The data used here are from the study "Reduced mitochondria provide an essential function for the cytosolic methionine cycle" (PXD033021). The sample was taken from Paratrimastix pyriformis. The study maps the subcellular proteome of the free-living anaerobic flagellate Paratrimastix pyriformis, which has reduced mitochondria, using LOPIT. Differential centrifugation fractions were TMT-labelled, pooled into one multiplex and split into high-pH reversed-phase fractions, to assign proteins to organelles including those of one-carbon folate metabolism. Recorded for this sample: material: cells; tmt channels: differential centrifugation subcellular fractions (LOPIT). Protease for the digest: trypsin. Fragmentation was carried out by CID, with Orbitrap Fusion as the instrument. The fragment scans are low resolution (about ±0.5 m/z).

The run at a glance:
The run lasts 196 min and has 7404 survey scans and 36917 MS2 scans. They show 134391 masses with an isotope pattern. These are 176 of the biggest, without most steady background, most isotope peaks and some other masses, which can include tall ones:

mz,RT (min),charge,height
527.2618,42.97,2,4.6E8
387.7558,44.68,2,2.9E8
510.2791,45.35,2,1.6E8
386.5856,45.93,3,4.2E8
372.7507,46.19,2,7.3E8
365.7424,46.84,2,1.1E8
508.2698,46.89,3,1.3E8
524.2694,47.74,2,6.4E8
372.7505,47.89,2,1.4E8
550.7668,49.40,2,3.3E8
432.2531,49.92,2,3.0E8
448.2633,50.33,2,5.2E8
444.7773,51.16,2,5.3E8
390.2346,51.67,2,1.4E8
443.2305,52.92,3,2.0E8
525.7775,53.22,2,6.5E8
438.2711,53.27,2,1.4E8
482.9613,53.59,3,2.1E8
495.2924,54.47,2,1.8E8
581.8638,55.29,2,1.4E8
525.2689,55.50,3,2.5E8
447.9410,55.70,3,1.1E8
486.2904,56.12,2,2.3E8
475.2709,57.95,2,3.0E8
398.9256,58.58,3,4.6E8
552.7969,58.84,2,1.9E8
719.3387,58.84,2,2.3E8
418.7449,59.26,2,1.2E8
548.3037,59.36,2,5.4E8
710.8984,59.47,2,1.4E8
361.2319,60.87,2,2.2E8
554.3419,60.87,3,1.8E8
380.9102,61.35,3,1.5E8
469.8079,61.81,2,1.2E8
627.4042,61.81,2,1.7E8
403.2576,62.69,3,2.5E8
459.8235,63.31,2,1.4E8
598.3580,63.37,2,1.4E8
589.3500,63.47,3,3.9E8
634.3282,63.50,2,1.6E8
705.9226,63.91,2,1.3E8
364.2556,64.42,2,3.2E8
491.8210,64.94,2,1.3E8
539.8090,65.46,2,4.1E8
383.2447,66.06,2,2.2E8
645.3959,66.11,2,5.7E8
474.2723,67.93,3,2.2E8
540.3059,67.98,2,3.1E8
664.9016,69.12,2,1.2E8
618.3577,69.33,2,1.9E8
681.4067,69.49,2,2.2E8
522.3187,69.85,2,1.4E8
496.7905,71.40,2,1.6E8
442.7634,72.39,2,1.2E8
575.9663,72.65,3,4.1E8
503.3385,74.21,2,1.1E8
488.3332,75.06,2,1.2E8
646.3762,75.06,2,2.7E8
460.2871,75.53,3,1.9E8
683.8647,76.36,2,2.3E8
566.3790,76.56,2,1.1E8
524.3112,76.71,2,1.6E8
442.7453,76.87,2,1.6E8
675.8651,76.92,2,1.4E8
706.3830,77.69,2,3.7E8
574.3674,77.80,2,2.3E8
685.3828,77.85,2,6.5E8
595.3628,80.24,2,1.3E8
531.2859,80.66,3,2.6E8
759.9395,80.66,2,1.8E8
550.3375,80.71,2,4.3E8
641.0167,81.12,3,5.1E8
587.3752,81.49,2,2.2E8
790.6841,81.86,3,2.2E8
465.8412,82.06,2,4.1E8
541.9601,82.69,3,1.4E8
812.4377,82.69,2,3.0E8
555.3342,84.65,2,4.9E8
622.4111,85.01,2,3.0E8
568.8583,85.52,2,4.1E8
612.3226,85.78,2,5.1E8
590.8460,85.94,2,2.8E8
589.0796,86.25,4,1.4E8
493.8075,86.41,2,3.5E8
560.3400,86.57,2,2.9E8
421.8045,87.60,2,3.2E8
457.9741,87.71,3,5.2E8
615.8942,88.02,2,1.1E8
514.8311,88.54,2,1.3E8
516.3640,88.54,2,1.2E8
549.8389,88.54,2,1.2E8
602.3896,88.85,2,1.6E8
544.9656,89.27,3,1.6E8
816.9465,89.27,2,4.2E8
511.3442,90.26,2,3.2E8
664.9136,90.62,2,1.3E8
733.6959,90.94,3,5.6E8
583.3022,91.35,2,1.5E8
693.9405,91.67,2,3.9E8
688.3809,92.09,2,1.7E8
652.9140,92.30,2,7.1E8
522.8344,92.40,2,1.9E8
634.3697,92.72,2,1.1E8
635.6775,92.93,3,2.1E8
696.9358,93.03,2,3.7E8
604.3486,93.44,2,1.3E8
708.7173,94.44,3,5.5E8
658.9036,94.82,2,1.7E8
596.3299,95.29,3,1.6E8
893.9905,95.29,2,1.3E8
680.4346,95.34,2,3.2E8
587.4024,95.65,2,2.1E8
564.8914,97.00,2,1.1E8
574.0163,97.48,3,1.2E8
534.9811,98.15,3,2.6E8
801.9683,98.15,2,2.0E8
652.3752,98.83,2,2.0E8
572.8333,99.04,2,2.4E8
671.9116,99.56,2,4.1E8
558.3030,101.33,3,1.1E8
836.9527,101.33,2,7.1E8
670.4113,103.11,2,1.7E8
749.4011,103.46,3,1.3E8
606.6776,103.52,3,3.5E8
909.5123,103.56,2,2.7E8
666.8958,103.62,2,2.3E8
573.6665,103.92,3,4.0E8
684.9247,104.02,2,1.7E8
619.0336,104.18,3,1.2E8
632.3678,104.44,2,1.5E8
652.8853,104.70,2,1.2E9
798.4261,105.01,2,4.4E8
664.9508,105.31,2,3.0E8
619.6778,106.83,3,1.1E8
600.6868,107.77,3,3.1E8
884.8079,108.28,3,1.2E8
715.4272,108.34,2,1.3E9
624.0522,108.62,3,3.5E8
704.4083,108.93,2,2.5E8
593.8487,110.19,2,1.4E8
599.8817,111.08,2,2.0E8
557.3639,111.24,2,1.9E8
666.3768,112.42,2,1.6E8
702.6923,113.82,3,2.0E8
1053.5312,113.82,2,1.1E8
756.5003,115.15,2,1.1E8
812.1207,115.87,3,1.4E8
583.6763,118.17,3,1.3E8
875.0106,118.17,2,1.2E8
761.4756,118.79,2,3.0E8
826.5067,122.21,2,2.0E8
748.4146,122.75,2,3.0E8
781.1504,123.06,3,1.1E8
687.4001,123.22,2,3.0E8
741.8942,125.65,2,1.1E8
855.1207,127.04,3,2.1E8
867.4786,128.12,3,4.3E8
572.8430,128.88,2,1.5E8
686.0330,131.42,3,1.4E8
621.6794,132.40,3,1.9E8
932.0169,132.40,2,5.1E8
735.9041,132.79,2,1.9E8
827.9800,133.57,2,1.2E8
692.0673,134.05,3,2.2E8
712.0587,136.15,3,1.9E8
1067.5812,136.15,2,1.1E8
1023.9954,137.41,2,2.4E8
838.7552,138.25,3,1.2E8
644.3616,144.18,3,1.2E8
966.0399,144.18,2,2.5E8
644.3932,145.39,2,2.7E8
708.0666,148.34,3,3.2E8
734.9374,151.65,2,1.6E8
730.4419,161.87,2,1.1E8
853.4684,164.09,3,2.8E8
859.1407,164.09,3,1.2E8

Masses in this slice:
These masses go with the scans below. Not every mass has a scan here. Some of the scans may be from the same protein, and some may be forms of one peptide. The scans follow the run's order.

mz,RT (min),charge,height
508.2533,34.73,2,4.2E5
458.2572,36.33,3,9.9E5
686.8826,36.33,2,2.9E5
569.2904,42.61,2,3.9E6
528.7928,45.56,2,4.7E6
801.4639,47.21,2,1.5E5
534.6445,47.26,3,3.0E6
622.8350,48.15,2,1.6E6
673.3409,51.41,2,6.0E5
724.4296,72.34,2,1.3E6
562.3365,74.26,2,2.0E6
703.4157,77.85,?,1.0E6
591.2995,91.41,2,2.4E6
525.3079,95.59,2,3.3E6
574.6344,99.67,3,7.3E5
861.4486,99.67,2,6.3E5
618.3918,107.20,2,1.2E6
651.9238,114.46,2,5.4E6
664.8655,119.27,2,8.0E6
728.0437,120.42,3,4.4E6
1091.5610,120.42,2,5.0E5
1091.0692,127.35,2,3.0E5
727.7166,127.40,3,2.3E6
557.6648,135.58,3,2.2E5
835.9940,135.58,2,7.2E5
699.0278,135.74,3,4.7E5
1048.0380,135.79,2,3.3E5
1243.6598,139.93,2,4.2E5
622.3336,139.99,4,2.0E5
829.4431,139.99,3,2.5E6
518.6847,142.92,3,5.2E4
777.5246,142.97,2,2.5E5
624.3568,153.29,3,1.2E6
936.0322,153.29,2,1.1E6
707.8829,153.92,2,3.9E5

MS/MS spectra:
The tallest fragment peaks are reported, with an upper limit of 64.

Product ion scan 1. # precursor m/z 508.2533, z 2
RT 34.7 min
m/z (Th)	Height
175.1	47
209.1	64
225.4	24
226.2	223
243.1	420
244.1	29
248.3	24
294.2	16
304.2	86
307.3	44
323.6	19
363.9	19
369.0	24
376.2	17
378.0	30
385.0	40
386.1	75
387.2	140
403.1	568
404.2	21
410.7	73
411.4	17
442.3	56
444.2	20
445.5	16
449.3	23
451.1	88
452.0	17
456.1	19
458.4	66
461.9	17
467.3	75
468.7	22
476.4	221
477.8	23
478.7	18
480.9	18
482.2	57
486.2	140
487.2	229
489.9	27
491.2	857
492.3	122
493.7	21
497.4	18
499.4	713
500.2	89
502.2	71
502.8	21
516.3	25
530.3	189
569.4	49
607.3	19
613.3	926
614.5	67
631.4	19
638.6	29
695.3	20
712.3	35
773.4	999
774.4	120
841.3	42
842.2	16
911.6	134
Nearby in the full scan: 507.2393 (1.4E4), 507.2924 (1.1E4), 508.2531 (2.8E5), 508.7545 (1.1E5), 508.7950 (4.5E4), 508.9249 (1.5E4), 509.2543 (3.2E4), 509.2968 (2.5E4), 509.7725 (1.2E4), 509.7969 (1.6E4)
Match: NQC(cam)PIVER
Confidence: firm, 99%
Fragment ions: 773.4 [y6]; 613.3 [y5]; 499.4 [parent-H2O++]; 403.1 [b3]; 243.1 [b2]; 226.2 [b2-NH3]; 387.2 [y6++]; 774.4 [y6 iso1]; 451.1 [y7++]; 304.2 [y2]; 386.1 [b3-NH3]; 614.5 [y5 iso1]; 482.2 [b4-H2O]; 175.1 [y1]; 841.3 [b7]; 385.0 [b3-H2O]; 712.3 [b6]; 516.3 [y4]; 404.2 [b3 iso1]; 695.3 [b6-NH3]; 842.2 [b7 iso1]

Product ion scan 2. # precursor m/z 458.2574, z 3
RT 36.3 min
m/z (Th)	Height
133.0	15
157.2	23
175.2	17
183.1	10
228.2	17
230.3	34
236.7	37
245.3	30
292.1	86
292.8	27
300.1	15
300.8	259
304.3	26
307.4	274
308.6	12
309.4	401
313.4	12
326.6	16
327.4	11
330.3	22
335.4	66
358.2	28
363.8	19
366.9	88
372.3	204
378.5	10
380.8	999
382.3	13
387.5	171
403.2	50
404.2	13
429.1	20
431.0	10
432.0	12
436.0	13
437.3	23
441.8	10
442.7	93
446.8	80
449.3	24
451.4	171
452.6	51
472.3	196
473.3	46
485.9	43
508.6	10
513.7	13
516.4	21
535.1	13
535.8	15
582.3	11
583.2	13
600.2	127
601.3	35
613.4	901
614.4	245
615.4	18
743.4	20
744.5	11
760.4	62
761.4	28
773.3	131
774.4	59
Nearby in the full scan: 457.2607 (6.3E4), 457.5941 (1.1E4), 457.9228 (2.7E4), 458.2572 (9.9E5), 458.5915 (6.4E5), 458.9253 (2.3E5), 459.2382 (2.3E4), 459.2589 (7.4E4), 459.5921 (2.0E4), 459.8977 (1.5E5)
Compared with scan 1, the neutral mass is about 357.26 Da heavier. Recurring here: that scan's y2, y4, y5, y6, y6++ and y7++. Moved by the same mass: scan 1's b3 to 760.4 (b4 here).
Match: K(tmt)NQC(cam)PIVER
Confidence: good, 95%
Fragment ions: 380.8 [b4++]; 613.4 [y5]; 307.4 [y5++]; 300.8 [b3++]; 614.4 [y5 iso1]; 472.3 [b2]; 451.4 [y7++]; 387.5 [y6++]; 773.3 [y6]; 600.2 [b3 or b8++]; 442.7 [y7-NH3++ or y7-H2O++]; 760.4 [b4]; 774.4 [y6 iso1]; 403.2 [y3]; 473.3 [b2 iso1]; 485.9 [b6++]; 236.7 [b2++]; 761.4 [b4 iso1]; 304.3 [y2]; 330.3 [a1]; 516.4 [y4]; 404.2 [y3 iso1]

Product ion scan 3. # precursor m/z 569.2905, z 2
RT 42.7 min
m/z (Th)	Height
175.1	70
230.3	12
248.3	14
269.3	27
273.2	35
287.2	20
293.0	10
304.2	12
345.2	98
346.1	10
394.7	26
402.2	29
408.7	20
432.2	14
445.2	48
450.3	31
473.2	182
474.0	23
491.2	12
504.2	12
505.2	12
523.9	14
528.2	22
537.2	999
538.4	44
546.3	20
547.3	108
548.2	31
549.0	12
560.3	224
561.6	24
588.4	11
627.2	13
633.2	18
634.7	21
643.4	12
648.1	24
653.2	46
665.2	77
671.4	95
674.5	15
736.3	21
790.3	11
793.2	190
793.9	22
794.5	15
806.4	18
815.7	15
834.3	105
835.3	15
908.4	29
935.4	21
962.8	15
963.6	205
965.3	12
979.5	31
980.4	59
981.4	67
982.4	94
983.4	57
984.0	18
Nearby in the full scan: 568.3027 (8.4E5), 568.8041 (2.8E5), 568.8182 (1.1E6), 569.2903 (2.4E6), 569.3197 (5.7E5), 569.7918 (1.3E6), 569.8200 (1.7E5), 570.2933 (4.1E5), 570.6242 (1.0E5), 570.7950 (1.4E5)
Match: (tmt)-DGAPTYER
Confidence: good, 90%
Fragment ions: 560.3 [parent-H2O++]; 963.6 [b7]; 793.2 [y7]; 473.2 [b3]; 834.3 [b6]; 345.2 [b1]; 671.4 [b5]; 175.1 [y1]; 445.2 [a3]; 402.2 [b2]; 935.4 [a7]; 736.3 [y6]; 835.3 [b6 iso1]; 304.2 [y2]

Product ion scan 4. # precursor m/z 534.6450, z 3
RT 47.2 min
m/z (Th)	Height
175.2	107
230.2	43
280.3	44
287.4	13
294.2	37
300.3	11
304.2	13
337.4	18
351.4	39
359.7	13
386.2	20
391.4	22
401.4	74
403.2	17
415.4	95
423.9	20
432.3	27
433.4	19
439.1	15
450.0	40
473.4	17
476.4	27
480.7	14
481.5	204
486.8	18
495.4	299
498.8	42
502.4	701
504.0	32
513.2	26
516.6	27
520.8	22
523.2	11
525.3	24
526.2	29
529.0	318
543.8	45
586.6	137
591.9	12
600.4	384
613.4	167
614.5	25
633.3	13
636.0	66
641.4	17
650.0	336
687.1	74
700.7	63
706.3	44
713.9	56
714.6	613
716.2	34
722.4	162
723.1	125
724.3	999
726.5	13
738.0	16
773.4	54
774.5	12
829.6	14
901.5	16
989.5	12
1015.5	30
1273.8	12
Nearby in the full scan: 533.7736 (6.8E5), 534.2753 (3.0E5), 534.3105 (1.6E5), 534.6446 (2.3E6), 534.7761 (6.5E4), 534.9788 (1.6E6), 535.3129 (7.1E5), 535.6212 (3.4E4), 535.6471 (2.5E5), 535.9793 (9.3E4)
Compared with scan 2, this peptide measures about 229.16 Da heavier. The peaks in common include that scan's y4, y5 and y6. Moved by the same mass, divided by the ion's charge: scan 2's b2++ to 351.4, b3++ to 415.4, b4++ to 495.4, b6++ to 600.4.
Match: (tmt)-K(tmt)NQC(cam)PIVER
Confidence: firm, 99%
Fragment ions: 714.6 [b8++]; 600.4 [b6++]; 650.0 [b7++]; 529.0 [parent-H2O+++]; 495.4 [b4++]; 613.4 [y5]; 175.2 [y1]; 415.4 [b3++]; 773.4 [y6]; 543.8 [b5++]; 351.4 [b2++]; 294.2 [b1++]; 1015.5 [y8]; 516.6 [y4]; 614.5 [y5 iso1]; 901.5 [y7]; 774.5 [y6 iso1]

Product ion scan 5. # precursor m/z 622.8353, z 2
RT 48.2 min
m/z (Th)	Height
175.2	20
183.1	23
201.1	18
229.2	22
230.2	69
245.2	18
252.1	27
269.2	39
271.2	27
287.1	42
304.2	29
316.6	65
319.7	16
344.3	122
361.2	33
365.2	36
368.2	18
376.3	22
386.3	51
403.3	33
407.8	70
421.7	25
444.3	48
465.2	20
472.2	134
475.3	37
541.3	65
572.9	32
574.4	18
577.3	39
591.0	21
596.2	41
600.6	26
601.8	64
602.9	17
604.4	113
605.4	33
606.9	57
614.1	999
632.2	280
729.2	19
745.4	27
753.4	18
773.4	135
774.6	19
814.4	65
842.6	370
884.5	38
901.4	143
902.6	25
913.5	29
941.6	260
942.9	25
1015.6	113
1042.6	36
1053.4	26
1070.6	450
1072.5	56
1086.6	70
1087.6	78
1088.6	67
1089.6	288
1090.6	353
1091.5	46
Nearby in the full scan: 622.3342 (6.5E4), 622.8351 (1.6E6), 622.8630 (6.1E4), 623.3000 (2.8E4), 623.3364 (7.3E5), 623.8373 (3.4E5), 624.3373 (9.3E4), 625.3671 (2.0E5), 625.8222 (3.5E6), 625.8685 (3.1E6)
Compared with scan 1, the neutral mass is about 229.16 Da heavier. Shared peaks include that scan's y1, y2 and y6. Moved by the same mass: that scan's b2 to 472.2, b3 to 632.2, b6 to 941.6, b7 to 1070.6.
Match: (tmt)-NQC(cam)PIVER
Confidence: firm, 99%
Fragment ions: 614.1 [parent-H2O++]; 1070.6 [b7]; 842.6 [b5]; 632.2 [b3]; 941.6 [b6]; 901.4 [y7]; 773.4 [y6]; 472.2 [b2]; 344.3 [b1]; 604.4 [a3]; 386.3 [y3-NH3]; 444.3 [a2]; 287.1 [y2-NH3]; 884.5 [y7-NH3]; 1042.6 [a7]; 403.3 [y3]; 304.2 [y2]; 902.6 [y7 iso1]; 175.2 [y1]

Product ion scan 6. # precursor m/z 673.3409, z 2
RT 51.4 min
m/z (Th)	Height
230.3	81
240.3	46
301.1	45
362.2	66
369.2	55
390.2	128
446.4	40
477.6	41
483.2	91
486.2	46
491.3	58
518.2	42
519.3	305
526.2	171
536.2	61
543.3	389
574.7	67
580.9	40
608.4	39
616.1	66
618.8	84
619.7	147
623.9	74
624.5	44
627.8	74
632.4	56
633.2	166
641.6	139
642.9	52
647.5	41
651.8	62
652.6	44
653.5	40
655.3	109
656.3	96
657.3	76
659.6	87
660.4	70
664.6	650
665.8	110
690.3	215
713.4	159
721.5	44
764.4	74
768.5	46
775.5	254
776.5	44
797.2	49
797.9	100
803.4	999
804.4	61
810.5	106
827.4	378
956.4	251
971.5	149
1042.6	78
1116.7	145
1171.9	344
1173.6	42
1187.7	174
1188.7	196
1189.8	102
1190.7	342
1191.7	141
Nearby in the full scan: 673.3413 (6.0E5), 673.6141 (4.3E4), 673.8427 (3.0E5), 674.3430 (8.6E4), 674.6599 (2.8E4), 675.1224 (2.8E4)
Match: (tmt)-C(cam)ENGLPAAER
Confidence: firm, 99%
Fragment ions: 803.4 [b5]; 664.6 [parent-H2O++]; 543.3 [y5]; 827.4 [y8]; 519.3 [b2]; 956.4 [y9]; 690.3 [b4]; 526.2 [y5-NH3]; 633.2 [b3]; 713.4 [y7]; 971.5 [b7]; 390.2 [b1]; 810.5 [y8-NH3]; 1042.6 [b8]; 362.2 [a1]; 804.4 [b5 iso1]; 491.3 [a2]

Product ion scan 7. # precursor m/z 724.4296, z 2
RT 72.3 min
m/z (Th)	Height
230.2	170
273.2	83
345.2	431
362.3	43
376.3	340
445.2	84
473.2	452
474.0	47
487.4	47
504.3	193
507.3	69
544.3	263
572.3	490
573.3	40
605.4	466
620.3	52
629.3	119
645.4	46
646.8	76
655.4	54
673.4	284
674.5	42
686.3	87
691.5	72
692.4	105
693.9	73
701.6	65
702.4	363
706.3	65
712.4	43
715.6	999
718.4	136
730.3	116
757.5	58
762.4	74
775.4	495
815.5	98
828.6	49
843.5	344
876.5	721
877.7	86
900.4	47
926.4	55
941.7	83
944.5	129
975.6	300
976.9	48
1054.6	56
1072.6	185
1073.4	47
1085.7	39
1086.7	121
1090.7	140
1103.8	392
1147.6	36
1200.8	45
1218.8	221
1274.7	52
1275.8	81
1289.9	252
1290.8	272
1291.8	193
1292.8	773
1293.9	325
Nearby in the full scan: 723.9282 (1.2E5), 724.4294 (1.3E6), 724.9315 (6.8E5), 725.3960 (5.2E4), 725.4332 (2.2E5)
Match: (tmt)-DQVTGLTQK(tmt)
Confidence: firm, 99%
Fragment ions: 715.6 [parent-H2O++]; 876.5 [y6]; 775.4 [y5]; 572.3 [b3]; 605.4 [y3]; 473.2 [b2]; 345.2 [b1]; 1103.8 [y8]; 843.5 [b6]; 376.3 [y1]; 975.6 [y7]; 673.4 [b4]; 544.3 [a3]; 504.3 [y2]; 1072.6 [b8]; 718.4 [y4]; 944.5 [b7]; 1086.7 [y8-NH3]; 730.3 [b5]; 815.5 [a6]; 877.7 [y6 iso1]; 445.2 [a2]; 701.6 [y4-NH3]; 757.5 [y5-H2O]; 1054.6 [b8-H2O]; 926.4 [b7-H2O]; 655.4 [b4-H2O]; 487.4 [y2-NH3]; 474.0 [b2 iso1]; 645.4 [a4]; 712.4 [b5-H2O]; 674.5 [b4 iso1]; 573.3 [b3 iso1]; 1085.7 [y8-H2O]

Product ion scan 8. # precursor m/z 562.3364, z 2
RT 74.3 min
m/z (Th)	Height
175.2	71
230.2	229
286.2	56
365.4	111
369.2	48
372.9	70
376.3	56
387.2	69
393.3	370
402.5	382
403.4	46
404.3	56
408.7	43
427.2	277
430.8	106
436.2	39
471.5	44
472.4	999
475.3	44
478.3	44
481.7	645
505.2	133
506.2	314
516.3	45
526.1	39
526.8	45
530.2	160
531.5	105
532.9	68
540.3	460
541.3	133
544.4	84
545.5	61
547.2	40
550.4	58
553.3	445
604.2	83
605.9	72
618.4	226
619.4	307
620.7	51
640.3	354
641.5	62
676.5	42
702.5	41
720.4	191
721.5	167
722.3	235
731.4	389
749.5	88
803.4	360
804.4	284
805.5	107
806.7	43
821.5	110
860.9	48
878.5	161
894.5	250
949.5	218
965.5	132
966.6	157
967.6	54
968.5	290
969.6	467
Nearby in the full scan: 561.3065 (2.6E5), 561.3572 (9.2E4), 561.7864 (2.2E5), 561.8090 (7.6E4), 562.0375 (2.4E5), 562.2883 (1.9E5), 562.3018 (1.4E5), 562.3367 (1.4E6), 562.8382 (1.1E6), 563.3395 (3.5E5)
Match: (tmt)-YLITTGAR
Confidence: firm, 99%
Fragment ions: 553.3 [parent-H2O++]; 731.4 [y7]; 393.3 [b1]; 506.2 [b2]; 619.4 [b3]; 618.4 [y6]; 949.5 [b7]; 720.4 [b4]; 878.5 [b6]; 505.2 [y5]; 821.5 [b5]; 175.2 [y1]; 387.2 [y4-NH3]; 286.2 [y3-NH3]; 404.3 [y4]; 478.3 [a2]; 702.5 [b4-H2O]

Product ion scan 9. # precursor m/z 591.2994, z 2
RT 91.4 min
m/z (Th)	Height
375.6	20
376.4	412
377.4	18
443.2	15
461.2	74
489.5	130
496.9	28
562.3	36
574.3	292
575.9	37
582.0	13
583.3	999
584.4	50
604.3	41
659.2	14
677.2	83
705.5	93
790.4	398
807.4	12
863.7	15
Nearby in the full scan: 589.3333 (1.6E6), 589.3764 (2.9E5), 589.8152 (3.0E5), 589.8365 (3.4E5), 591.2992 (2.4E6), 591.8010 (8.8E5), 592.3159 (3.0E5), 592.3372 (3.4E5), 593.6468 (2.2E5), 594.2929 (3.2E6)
Match: (ac)-M(ox)ESATDIK(tmt)
Confidence: firm, 99%
Fragment ions: 583.3 [parent-NH3++]; 376.4 [y1]; 489.5 [y2]; 705.5 [y4]; 604.3 [y3]; 496.9 [y7++]; 377.4 [y1 iso1]

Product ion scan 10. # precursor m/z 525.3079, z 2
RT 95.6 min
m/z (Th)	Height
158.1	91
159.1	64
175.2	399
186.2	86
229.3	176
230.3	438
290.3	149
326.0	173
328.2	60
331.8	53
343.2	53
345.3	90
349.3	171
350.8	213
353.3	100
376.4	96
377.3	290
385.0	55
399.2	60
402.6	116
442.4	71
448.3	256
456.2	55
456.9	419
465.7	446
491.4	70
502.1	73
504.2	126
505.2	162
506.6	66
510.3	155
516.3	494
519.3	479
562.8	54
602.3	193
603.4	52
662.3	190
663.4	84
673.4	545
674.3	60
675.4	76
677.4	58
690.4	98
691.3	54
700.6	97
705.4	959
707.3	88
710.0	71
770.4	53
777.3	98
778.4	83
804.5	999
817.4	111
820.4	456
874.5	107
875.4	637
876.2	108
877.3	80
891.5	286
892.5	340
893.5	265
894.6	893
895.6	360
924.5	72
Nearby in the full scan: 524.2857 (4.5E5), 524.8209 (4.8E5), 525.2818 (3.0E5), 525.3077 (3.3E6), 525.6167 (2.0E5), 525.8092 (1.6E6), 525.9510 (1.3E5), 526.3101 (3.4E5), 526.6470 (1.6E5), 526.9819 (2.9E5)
Match: (tmt)-FAAWVAR
Confidence: good, 90%
Fragment ions: 804.5 [b5]; 705.4 [b4]; 875.4 [b6]; 673.4 [y6]; 516.3 [parent-H2O++]; 519.3 [b3]; 175.2 [y1]; 377.3 [b1]; 448.3 [b2]; 602.3 [y5]; 349.3 [a1]; 158.1 [y1-NH3]; 345.3 [y3]; 491.4 [a3]; 159.1 [Imm-W]; 674.3 [y6 iso1]; 328.2 [y3-NH3]; 677.4 [a4]; 603.4 [y5 iso1]

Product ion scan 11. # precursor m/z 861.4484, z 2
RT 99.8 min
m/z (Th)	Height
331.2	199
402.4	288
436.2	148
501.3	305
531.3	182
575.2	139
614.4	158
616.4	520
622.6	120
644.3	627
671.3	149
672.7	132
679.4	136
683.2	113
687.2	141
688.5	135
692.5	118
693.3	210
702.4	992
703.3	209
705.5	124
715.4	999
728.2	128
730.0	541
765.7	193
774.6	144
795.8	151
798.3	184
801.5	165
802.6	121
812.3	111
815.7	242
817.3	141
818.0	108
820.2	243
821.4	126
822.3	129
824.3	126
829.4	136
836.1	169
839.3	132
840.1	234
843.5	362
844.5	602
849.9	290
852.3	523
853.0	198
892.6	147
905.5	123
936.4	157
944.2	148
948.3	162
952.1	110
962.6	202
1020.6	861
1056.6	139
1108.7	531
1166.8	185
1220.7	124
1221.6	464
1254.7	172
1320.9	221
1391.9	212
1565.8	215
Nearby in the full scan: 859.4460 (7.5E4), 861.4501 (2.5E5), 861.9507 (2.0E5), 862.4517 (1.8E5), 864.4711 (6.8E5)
Match: (tmt)-TAVLC(cam)MDSLAQQR
Confidence: firm, 99%
Fragment ions: 702.4 [y6]; 1020.6 [b7]; 1108.7 [y9]; 852.3 [parent-H2O++]; 1221.6 [y10]; 501.3 [b3]; 402.4 [b2]; 1320.9 [y11]; 1391.9 [y12]; 703.3 [y6 iso1]; 331.2 [b1]; 614.4 [b4]; 774.6 [b5]; 817.3 [y7]; 1220.7 [b9]; 905.5 [b6]

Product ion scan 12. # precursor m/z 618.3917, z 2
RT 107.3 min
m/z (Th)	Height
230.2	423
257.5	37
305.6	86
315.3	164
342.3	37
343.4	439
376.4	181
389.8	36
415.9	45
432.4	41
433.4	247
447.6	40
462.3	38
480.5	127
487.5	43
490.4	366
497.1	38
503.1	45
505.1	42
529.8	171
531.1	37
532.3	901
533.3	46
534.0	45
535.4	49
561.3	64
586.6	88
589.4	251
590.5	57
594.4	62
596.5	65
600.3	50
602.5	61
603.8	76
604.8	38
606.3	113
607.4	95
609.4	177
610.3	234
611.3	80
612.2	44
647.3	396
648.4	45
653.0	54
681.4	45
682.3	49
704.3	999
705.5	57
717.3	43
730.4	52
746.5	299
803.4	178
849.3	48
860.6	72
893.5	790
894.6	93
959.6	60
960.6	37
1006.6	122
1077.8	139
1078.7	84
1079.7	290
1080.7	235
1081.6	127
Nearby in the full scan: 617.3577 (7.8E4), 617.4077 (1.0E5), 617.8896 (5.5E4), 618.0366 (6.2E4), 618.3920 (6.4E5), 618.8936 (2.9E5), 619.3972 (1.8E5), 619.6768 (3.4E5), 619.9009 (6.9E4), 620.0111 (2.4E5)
Match: (tmt)-IFVDVGK(tmt)
Confidence: firm, 99%
Fragment ions: 704.3 [b4]; 532.3 [y3]; 893.5 [y6]; 343.4 [b1]; 647.3 [y4]; 490.4 [b2]; 746.5 [y5]; 589.4 [b3]; 433.4 [y2]; 376.4 [y1]; 803.4 [b5]; 609.4 [parent-H2O++]; 315.3 [a1]; 894.6 [y6 iso1]; 860.6 [b6]; 561.3 [a3]; 705.5 [b4 iso1]; 590.5 [b3 iso1]; 533.3 [y3 iso1]; 648.4 [y4 iso1]; 462.3 [a2]

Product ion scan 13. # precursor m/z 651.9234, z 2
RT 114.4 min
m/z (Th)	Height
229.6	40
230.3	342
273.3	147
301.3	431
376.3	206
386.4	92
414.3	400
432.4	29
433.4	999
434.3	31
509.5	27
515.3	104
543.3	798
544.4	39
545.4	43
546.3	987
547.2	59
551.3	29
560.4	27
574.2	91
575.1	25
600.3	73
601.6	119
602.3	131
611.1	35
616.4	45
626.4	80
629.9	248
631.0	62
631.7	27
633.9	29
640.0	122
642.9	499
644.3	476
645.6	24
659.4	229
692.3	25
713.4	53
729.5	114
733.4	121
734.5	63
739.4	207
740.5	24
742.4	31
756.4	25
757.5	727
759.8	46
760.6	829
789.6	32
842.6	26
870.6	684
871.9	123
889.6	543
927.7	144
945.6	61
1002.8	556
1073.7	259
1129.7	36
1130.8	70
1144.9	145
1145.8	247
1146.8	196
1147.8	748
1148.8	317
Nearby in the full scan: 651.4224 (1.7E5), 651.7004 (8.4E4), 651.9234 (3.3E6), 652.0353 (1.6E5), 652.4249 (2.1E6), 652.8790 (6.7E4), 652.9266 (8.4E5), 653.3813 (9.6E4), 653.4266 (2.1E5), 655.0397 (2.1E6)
Match: (tmt)-ALETILGK(tmt)
Confidence: firm, 99%
Fragment ions: 433.4 [y2]; 546.3 [y3]; 760.6 [y5]; 543.3 [b3]; 757.5 [b5]; 870.6 [b6]; 1002.8 [y7]; 889.6 [y6]; 642.9 [parent-H2O++]; 644.3 [b4]; 301.3 [b1]; 414.3 [b2]; 659.4 [y4]; 739.4 [b5-H2O]; 376.3 [y1]; 273.3 [a1]; 927.7 [b7]; 729.5 [a5]; 515.3 [a3]; 386.4 [a2]; 626.4 [b4-H2O]; 547.2 [y3 iso1]; 616.4 [a4]; 544.4 [b3 iso1]; 434.3 [y2 iso1]; 842.6 [a6]; 740.5 [b5-H2O iso1]

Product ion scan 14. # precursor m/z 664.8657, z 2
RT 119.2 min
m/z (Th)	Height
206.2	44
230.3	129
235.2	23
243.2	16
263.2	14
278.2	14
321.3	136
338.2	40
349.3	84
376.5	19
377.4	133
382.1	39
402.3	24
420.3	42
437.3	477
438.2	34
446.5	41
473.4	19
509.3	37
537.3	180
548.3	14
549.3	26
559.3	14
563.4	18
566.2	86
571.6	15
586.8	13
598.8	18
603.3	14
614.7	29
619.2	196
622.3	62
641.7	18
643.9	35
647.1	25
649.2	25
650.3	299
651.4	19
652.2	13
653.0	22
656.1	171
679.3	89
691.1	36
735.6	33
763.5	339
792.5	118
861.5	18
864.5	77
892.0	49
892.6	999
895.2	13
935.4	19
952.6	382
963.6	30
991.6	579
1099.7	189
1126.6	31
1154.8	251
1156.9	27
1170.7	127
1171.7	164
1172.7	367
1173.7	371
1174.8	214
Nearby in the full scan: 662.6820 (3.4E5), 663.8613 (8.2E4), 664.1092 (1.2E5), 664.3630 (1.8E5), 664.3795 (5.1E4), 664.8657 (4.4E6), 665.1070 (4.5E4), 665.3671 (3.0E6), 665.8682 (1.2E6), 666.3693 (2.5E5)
Match: (tmt)-FC(cam)LIEVYR
Confidence: firm, 99%
Fragment ions: 892.6 [b5]; 991.6 [b6]; 437.3 [y3]; 952.6 [y7]; 763.5 [b4]; 650.3 [b3]; 1154.8 [b7]; 537.3 [b2]; 656.1 [parent-H2O++]; 321.3 [y2-NH3]; 377.4 [b1]; 792.5 [y6]; 679.3 [y5]; 566.2 [y4]; 349.3 [a1]; 864.5 [a5]; 622.3 [a3]; 420.3 [y3-NH3]; 338.2 [y2]; 509.3 [a2]; 438.2 [y3 iso1]; 735.6 [a4]; 1126.6 [a7]; 963.6 [a6]; 549.3 [y4-NH3]; 651.4 [b3 iso1]

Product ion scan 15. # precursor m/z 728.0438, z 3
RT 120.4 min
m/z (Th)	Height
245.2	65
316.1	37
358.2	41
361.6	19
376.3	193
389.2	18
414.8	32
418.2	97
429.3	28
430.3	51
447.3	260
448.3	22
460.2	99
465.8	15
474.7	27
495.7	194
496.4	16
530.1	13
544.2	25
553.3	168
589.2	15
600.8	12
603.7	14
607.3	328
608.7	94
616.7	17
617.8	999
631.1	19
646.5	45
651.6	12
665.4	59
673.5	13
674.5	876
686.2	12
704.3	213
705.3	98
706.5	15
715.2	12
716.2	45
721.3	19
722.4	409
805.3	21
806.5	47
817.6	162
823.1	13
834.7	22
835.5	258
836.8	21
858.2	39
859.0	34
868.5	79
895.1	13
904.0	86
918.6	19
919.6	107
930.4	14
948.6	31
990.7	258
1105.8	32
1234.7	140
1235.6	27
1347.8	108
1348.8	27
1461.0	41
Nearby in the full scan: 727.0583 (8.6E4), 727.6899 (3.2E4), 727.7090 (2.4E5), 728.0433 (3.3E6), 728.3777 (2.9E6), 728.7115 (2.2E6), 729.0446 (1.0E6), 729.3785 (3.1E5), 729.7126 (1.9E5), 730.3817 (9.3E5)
Match: (tmt)-TVSEC(cam)LADELIN(deam)C(cam)AK(tmt)
Confidence: firm, 99%
Fragment ions: 617.8 [b9++]; 674.5 [b10++]; 607.3 [y3]; 447.3 [y2]; 990.7 [b7]; 835.5 [y5]; 495.7 [b7++]; 376.3 [y1]; 553.3 [b8++]; 817.6 [y5-H2O]; 1234.7 [b9]; 1347.8 [b10]; 919.6 [b6]; 460.2 [b6++]; 418.2 [y5++]; 608.7 [b9-H2O++]; 904.0 [b14++]; 665.4 [b10-H2O++]; 806.5 [b5]; 646.5 [b4]; 1461.0 [b11]; 948.6 [y6]; 429.3 [y2-H2O]; 1348.8 [b10 iso1]; 1235.6 [b9 iso1]; 448.3 [y2 iso1]

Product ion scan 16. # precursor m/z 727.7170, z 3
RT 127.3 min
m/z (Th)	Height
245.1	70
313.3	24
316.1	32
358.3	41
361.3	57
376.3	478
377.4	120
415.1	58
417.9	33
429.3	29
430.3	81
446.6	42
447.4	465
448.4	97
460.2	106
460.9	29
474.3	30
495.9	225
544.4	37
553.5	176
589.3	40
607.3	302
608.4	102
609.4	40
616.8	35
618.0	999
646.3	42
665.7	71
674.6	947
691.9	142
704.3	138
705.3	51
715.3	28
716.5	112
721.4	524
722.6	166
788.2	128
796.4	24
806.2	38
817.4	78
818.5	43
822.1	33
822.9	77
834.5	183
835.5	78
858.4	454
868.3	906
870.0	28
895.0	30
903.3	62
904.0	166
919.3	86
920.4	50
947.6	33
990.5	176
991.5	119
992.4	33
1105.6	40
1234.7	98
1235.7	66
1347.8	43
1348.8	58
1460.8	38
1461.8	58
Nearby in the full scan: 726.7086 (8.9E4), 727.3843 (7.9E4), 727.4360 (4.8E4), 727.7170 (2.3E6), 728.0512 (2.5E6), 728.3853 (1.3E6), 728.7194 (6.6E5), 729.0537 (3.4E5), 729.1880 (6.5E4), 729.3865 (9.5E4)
Against scan 15, the neutral mass is about 0.98 Da lighter. Recurring here: scan 15's b9++, b10, b10++, b11, y1, y2, y3 and y5++.
Match: (tmt)-TVSEC(cam)LADELINC(cam)AK(tmt)
Confidence: firm, 99%
Fragment ions: 618.0 [b9++]; 674.6 [b10++]; 868.3 [b13++]; 721.4 [y4]; 376.3 [y1]; 447.4 [y2]; 607.3 [y3]; 495.9 [b7++]; 834.5 [y5]; 990.5 [b7]; 553.5 [b8++]; 722.6 [y4 iso1]; 704.3 [y4-NH3]; 788.2 [b12++ or b5-H2O]; 377.4 [y1 iso1]; 991.5 [b7 iso1]; 460.2 [b6++]; 608.4 [y3 iso1]; 1234.7 [b9]; 448.4 [y2 iso1]; 919.3 [b6]; 430.3 [b2]; 817.4 [y5-NH3]; 835.5 [y5 iso1]; 1235.7 [b9 iso1]; 361.3 [y4++]; 705.3 [y4-NH3 iso1]; 920.4 [b6 iso1]; 818.5 [y5-NH3 iso1]; 1347.8 [b10]; 646.3 [b4]; 358.3 [y1-H2O]; 589.3 [y3-H2O]; 1105.6 [b8]; 1460.8 [b11]; 544.4 [b8-H2O++]; 417.9 [y5++]; 947.6 [y6]; 474.3 [y6++]; 429.3 [y2-H2O]

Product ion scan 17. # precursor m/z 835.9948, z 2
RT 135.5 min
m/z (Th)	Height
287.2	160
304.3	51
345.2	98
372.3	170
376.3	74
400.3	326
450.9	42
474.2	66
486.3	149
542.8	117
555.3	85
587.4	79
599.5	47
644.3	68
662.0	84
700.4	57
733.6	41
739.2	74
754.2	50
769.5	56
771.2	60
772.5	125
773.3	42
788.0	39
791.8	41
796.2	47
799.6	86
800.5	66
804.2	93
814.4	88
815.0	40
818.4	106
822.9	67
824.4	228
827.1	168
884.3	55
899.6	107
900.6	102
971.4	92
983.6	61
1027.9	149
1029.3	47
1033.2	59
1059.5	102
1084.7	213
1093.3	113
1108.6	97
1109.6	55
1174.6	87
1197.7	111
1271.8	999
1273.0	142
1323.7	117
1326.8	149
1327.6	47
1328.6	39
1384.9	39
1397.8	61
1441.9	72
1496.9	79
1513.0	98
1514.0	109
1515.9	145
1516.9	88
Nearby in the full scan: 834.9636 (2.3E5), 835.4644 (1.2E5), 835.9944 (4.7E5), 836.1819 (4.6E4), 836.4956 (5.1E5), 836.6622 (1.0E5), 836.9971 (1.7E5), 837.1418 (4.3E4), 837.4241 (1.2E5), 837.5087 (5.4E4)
Match: (tmt)-GLPFQQAIIEAVR
Confidence: firm, 99%
Fragment ions: 1271.8 [y11]; 400.3 [b2]; 1084.7 [b8]; 372.3 [a2]; 827.1 [parent-H2O++]; 287.2 [b1]; 1326.8 [b10]; 1273.0 [y11 iso1]; 772.5 [b5]; 1197.7 [b9]; 899.6 [y8]; 900.6 [b6]; 345.2 [y3]; 1174.6 [y10]; 1496.9 [b12]; 587.4 [y5]; 644.3 [b4]; 474.2 [y4]; 1397.8 [b11]; 700.4 [y6]; 1327.6 [b10 iso1]; 1384.9 [y12]

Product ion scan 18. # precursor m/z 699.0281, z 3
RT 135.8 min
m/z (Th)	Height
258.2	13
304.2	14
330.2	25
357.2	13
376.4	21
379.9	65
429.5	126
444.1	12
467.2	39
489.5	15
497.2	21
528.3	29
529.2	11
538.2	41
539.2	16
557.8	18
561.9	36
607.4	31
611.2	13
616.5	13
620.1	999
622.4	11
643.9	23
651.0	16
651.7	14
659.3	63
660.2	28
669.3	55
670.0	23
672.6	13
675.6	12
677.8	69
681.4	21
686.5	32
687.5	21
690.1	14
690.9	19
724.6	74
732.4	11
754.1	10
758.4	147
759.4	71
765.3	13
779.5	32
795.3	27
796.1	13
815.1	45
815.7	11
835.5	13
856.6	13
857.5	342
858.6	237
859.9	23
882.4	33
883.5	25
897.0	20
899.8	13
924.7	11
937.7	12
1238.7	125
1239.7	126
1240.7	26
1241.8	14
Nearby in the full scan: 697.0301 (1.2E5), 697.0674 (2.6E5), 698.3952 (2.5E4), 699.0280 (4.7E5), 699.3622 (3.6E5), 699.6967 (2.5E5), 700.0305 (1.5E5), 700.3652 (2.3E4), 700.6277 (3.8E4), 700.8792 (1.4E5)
Match: (tmt)-ANIMVVPC(cam)VSAWAYER
Confidence: firm, 99%
Fragment ions: 620.1 [y10++]; 857.5 [b6]; 858.6 [b6 iso1]; 758.4 [b5]; 429.5 [b6++]; 1238.7 [y10]; 759.4 [b5 iso1]; 659.3 [b4]; 669.3 [y11++]; 815.1 [b13++]; 538.2 [y4]; 467.2 [y3]; 882.4 [y7]; 686.5 [b11++]; 779.5 [b12++]; 607.4 [b9++]; 528.3 [b3]; 660.2 [b4 iso1]; 795.3 [y6]; 539.2 [y4 iso1]; 796.1 [y6 iso1]; 529.2 [b3 iso1]

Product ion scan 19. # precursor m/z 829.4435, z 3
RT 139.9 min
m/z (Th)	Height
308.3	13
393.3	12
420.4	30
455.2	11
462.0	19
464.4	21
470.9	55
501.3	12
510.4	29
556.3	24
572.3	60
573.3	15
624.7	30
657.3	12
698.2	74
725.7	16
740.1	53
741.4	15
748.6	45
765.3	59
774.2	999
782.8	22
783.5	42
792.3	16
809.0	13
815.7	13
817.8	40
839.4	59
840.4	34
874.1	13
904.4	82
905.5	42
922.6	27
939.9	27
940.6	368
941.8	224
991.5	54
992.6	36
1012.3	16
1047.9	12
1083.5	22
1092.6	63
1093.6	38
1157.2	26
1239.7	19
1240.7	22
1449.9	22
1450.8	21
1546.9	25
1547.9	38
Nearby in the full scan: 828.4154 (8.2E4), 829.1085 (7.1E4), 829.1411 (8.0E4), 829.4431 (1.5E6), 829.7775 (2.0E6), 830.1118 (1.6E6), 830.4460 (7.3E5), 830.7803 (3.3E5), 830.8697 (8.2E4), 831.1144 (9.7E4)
Match: (tmt)-EAAAPAVTPPLFTSPEDVAAFR
Confidence: firm, 99%
Fragment ions: 774.2 [y14++]; 940.6 [b8]; 941.8 [b8 iso1]; 904.4 [y8]; 1092.6 [y10]; 572.3 [b4]; 839.4 [b7]; 991.5 [y9]; 748.6 [b13++]; 905.5 [y8 iso1]; 1093.6 [y10 iso1]; 992.6 [y9 iso1]; 1546.9 [y14]; 1083.5 [b20++]; 464.4 [y4]; 573.3 [b4 iso1]; 501.3 [b3]

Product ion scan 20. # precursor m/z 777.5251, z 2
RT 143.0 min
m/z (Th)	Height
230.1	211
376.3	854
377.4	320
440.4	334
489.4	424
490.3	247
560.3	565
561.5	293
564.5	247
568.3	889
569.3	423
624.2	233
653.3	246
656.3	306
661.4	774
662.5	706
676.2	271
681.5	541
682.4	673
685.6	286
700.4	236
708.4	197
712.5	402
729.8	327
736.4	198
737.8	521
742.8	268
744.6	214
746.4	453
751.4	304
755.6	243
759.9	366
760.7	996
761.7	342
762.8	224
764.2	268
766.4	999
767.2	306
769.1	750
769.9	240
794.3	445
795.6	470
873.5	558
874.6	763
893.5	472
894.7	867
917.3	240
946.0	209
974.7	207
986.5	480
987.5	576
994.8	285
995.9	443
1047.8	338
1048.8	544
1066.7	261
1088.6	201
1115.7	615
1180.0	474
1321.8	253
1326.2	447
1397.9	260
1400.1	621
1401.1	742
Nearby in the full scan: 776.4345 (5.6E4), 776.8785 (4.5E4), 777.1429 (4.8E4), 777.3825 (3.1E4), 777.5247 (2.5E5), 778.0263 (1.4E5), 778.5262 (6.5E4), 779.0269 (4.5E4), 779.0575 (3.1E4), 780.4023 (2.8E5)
Match: (tmt)-PIQILVTAIK(tmt)
Confidence: firm, 99%
Fragment ions: 568.3 [b3]; 376.3 [y1]; 661.4 [y4]; 560.3 [y3]; 873.5 [y6]; 681.5 [b4]; 986.5 [y7]; 893.5 [b6]; 794.3 [b5]; 489.4 [y2]; 569.3 [b3 iso1]; 653.3 [a4]

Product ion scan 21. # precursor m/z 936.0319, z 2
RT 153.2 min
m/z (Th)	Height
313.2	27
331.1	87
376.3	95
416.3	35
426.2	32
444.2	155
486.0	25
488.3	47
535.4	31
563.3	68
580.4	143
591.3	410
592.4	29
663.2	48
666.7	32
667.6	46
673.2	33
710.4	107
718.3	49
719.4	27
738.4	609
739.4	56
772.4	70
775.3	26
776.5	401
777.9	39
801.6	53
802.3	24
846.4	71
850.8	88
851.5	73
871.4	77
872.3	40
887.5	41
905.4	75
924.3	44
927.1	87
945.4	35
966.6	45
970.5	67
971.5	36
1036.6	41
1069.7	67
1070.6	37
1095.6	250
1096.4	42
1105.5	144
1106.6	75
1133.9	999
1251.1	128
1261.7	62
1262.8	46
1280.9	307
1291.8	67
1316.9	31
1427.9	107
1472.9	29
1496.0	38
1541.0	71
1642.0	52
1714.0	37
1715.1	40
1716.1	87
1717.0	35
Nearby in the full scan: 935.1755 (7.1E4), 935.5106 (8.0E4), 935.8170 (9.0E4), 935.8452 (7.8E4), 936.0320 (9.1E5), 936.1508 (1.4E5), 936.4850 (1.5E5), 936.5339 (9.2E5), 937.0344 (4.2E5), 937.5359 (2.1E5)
Match: (tmt)-TLFFPMEPVGFK(tmt)
Confidence: firm, 99%
Fragment ions: 1133.9 [y8]; 738.4 [b4]; 591.3 [b3]; 776.5 [y5]; 1280.9 [y9]; 1095.6 [b7]; 444.2 [b2]; 580.4 [y3]; 1427.9 [y10]; 710.4 [a4]; 376.3 [y1]; 331.1 [b1]; 927.1 [parent-H2O++]; 1541.0 [y11]; 1291.8 [b9]; 739.4 [b4 iso1]; 966.6 [b6]; 1096.4 [b7 iso1]; 887.5 [y6-H2O]; 1036.6 [y7]; 416.3 [a2]; 426.2 [b2-H2O]; 592.4 [b3 iso1]

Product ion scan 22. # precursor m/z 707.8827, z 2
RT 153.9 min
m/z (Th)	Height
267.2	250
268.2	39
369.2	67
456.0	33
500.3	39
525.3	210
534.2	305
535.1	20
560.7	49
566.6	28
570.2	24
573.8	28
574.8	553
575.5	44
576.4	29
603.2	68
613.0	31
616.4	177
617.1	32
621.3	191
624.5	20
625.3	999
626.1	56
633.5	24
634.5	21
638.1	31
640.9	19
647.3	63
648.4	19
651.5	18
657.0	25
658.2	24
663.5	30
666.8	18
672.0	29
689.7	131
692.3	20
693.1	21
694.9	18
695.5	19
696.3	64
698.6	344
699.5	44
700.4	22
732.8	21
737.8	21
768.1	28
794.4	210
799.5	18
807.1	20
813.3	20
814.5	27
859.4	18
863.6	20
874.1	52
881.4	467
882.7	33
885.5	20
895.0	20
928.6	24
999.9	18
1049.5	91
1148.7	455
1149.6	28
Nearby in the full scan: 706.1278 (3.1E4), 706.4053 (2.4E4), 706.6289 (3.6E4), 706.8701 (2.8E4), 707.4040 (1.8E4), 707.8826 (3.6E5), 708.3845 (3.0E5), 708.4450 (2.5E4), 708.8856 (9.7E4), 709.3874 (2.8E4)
Match: (tmt)-AAQFFSPAVTF
Confidence: firm, 99%
Fragment ions: 881.4 [b6]; 1148.7 [b9]; 698.6 [parent-H2O++]; 534.2 [y5]; 267.2 [y2]; 794.4 [b5]; 621.3 [y6]; 1049.5 [b8]; 603.2 [y6-H2O]; 647.3 [b4]; 500.3 [b3]; 1149.6 [b9 iso1]; 535.1 [y5 iso1]; 648.4 [b4 iso1]

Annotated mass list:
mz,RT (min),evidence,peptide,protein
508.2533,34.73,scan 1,NQC(cam)PIVER,40S ribosomal protein S5-2 (A0ABQ8UT22)
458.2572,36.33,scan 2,K(tmt)NQC(cam)PIVER,40S ribosomal protein S5-2 (A0ABQ8UT22)
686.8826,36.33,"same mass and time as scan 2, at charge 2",K(tmt)NQC(cam)PIVER,40S ribosomal protein S5-2 (A0ABQ8UT22)
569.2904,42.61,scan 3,(tmt)-DGAPTYER,Succinylglutamate desuccinylase / Aspartoacylase family protein (A0ABQ8UKW6)
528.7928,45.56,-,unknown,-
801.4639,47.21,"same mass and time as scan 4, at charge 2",(tmt)-K(tmt)NQC(cam)PIVER,40S ribosomal protein S5-2 (A0ABQ8UT22)
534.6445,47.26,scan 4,(tmt)-K(tmt)NQC(cam)PIVER,40S ribosomal protein S5-2 (A0ABQ8UT22)
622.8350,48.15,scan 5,(tmt)-NQC(cam)PIVER,40S ribosomal protein S5-2 (A0ABQ8UT22)
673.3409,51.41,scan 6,(tmt)-C(cam)ENGLPAAER,N-acetyl-D-glucosamine kinase (A0ABQ8UMP5)
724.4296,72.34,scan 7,(tmt)-DQVTGLTQK(tmt),N-acetyl-D-glucosamine kinase (A0ABQ8UMP5)
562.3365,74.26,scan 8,(tmt)-YLITTGAR,40S ribosomal protein S5-2 (A0ABQ8UT22)
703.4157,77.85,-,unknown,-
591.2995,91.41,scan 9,(ac)-M(ox)ESATDIK(tmt),40S ribosomal protein S5-2 (A0ABQ8UT22)
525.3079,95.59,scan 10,(tmt)-FAAWVAR,N-acetyl-D-glucosamine kinase (A0ABQ8UMP5)
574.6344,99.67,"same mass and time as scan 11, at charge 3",(tmt)-TAVLC(cam)MDSLAQQR,Ubiquitin-activating enzyme E1 1 (A0ABQ8UG07)
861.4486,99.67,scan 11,(tmt)-TAVLC(cam)MDSLAQQR,Ubiquitin-activating enzyme E1 1 (A0ABQ8UG07)
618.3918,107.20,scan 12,(tmt)-IFVDVGK(tmt),Ubiquitin-activating enzyme E1 1 (A0ABQ8UG07)
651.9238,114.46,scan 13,(tmt)-ALETILGK(tmt),N-acetyl-D-glucosamine kinase (A0ABQ8UMP5)
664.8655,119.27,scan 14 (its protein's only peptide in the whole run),(tmt)-FC(cam)LIEVYR,ABM domain-containing protein (A0ABQ8URU5) (rests on one peptide)
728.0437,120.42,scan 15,(tmt)-TVSEC(cam)LADELIN(deam)C(cam)AK(tmt),40S ribosomal protein S5-2 (A0ABQ8UT22)
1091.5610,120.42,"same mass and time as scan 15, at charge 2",(tmt)-TVSEC(cam)LADELIN(deam)C(cam)AK(tmt),40S ribosomal protein S5-2 (A0ABQ8UT22)
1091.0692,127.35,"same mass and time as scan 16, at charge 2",(tmt)-TVSEC(cam)LADELINC(cam)AK(tmt),40S ribosomal protein S5-2 (A0ABQ8UT22)
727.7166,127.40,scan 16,(tmt)-TVSEC(cam)LADELINC(cam)AK(tmt),40S ribosomal protein S5-2 (A0ABQ8UT22)
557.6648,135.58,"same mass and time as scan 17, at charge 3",(tmt)-GLPFQQAIIEAVR,Succinylglutamate desuccinylase / Aspartoacylase family protein (A0ABQ8UKW6)
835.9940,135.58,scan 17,(tmt)-GLPFQQAIIEAVR,Succinylglutamate desuccinylase / Aspartoacylase family protein (A0ABQ8UKW6)
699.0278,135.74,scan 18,(tmt)-ANIMVVPC(cam)VSAWAYER,Succinylglutamate desuccinylase / Aspartoacylase family protein (A0ABQ8UKW6)
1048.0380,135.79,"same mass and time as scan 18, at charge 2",(tmt)-ANIMVVPC(cam)VSAWAYER,Succinylglutamate desuccinylase / Aspartoacylase family protein (A0ABQ8UKW6)
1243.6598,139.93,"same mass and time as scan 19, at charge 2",(tmt)-EAAAPAVTPPLFTSPEDVAAFR,N-acetyl-D-glucosamine kinase (A0ABQ8UMP5)
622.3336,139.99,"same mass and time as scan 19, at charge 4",(tmt)-EAAAPAVTPPLFTSPEDVAAFR,N-acetyl-D-glucosamine kinase (A0ABQ8UMP5)
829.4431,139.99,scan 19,(tmt)-EAAAPAVTPPLFTSPEDVAAFR,N-acetyl-D-glucosamine kinase (A0ABQ8UMP5)
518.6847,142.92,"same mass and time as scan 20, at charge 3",(tmt)-PIQILVTAIK(tmt),40S ribosomal protein S5-2 (A0ABQ8UT22)
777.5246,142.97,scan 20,(tmt)-PIQILVTAIK(tmt),40S ribosomal protein S5-2 (A0ABQ8UT22)
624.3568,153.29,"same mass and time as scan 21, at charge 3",(tmt)-TLFFPMEPVGFK(tmt),N-acetyl-D-glucosamine kinase (A0ABQ8UMP5)
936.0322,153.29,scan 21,(tmt)-TLFFPMEPVGFK(tmt),N-acetyl-D-glucosamine kinase (A0ABQ8UMP5)
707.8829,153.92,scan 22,(tmt)-AAQFFSPAVTF,N-acetyl-D-glucosamine kinase (A0ABQ8UMP5)

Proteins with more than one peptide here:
- Scans 1, 2, 4, 5, 8, 9, 15, 16 and 20: 6 peptides of 40S ribosomal protein S5-2 (PAPYR_2054, A0ABQ8UT22). These scans cover residues 1-8, 52-60, 97-106, 141-148 and 157-171 of its 193 residues.
- Scans 3, 17 and 18: 3 peptides of Succinylglutamate desuccinylase / Aspartoacylase family protein (PAPYR_6486, A0ABQ8UKW6). These scans cover residues 114-129, 192-199 and 217-229 of its 319 residues.
- Scans 6, 7, 10, 13, 19, 21 and 22: 7 peptides of N-acetyl-D-glucosamine kinase (PAPYR_4135, A0ABQ8UMP5). These scans cover residues 318-339, 446-456, 589-596, 676-685, 832-843, 900-908 and 1437-1443 of its 1728 residues.
- Scans 11 and 12: 2 peptides of Ubiquitin-activating enzyme E1 1 (PAPYR_7230, A0ABQ8UG07). These scans cover residues 122-128 and 223-235 of its 1047 residues.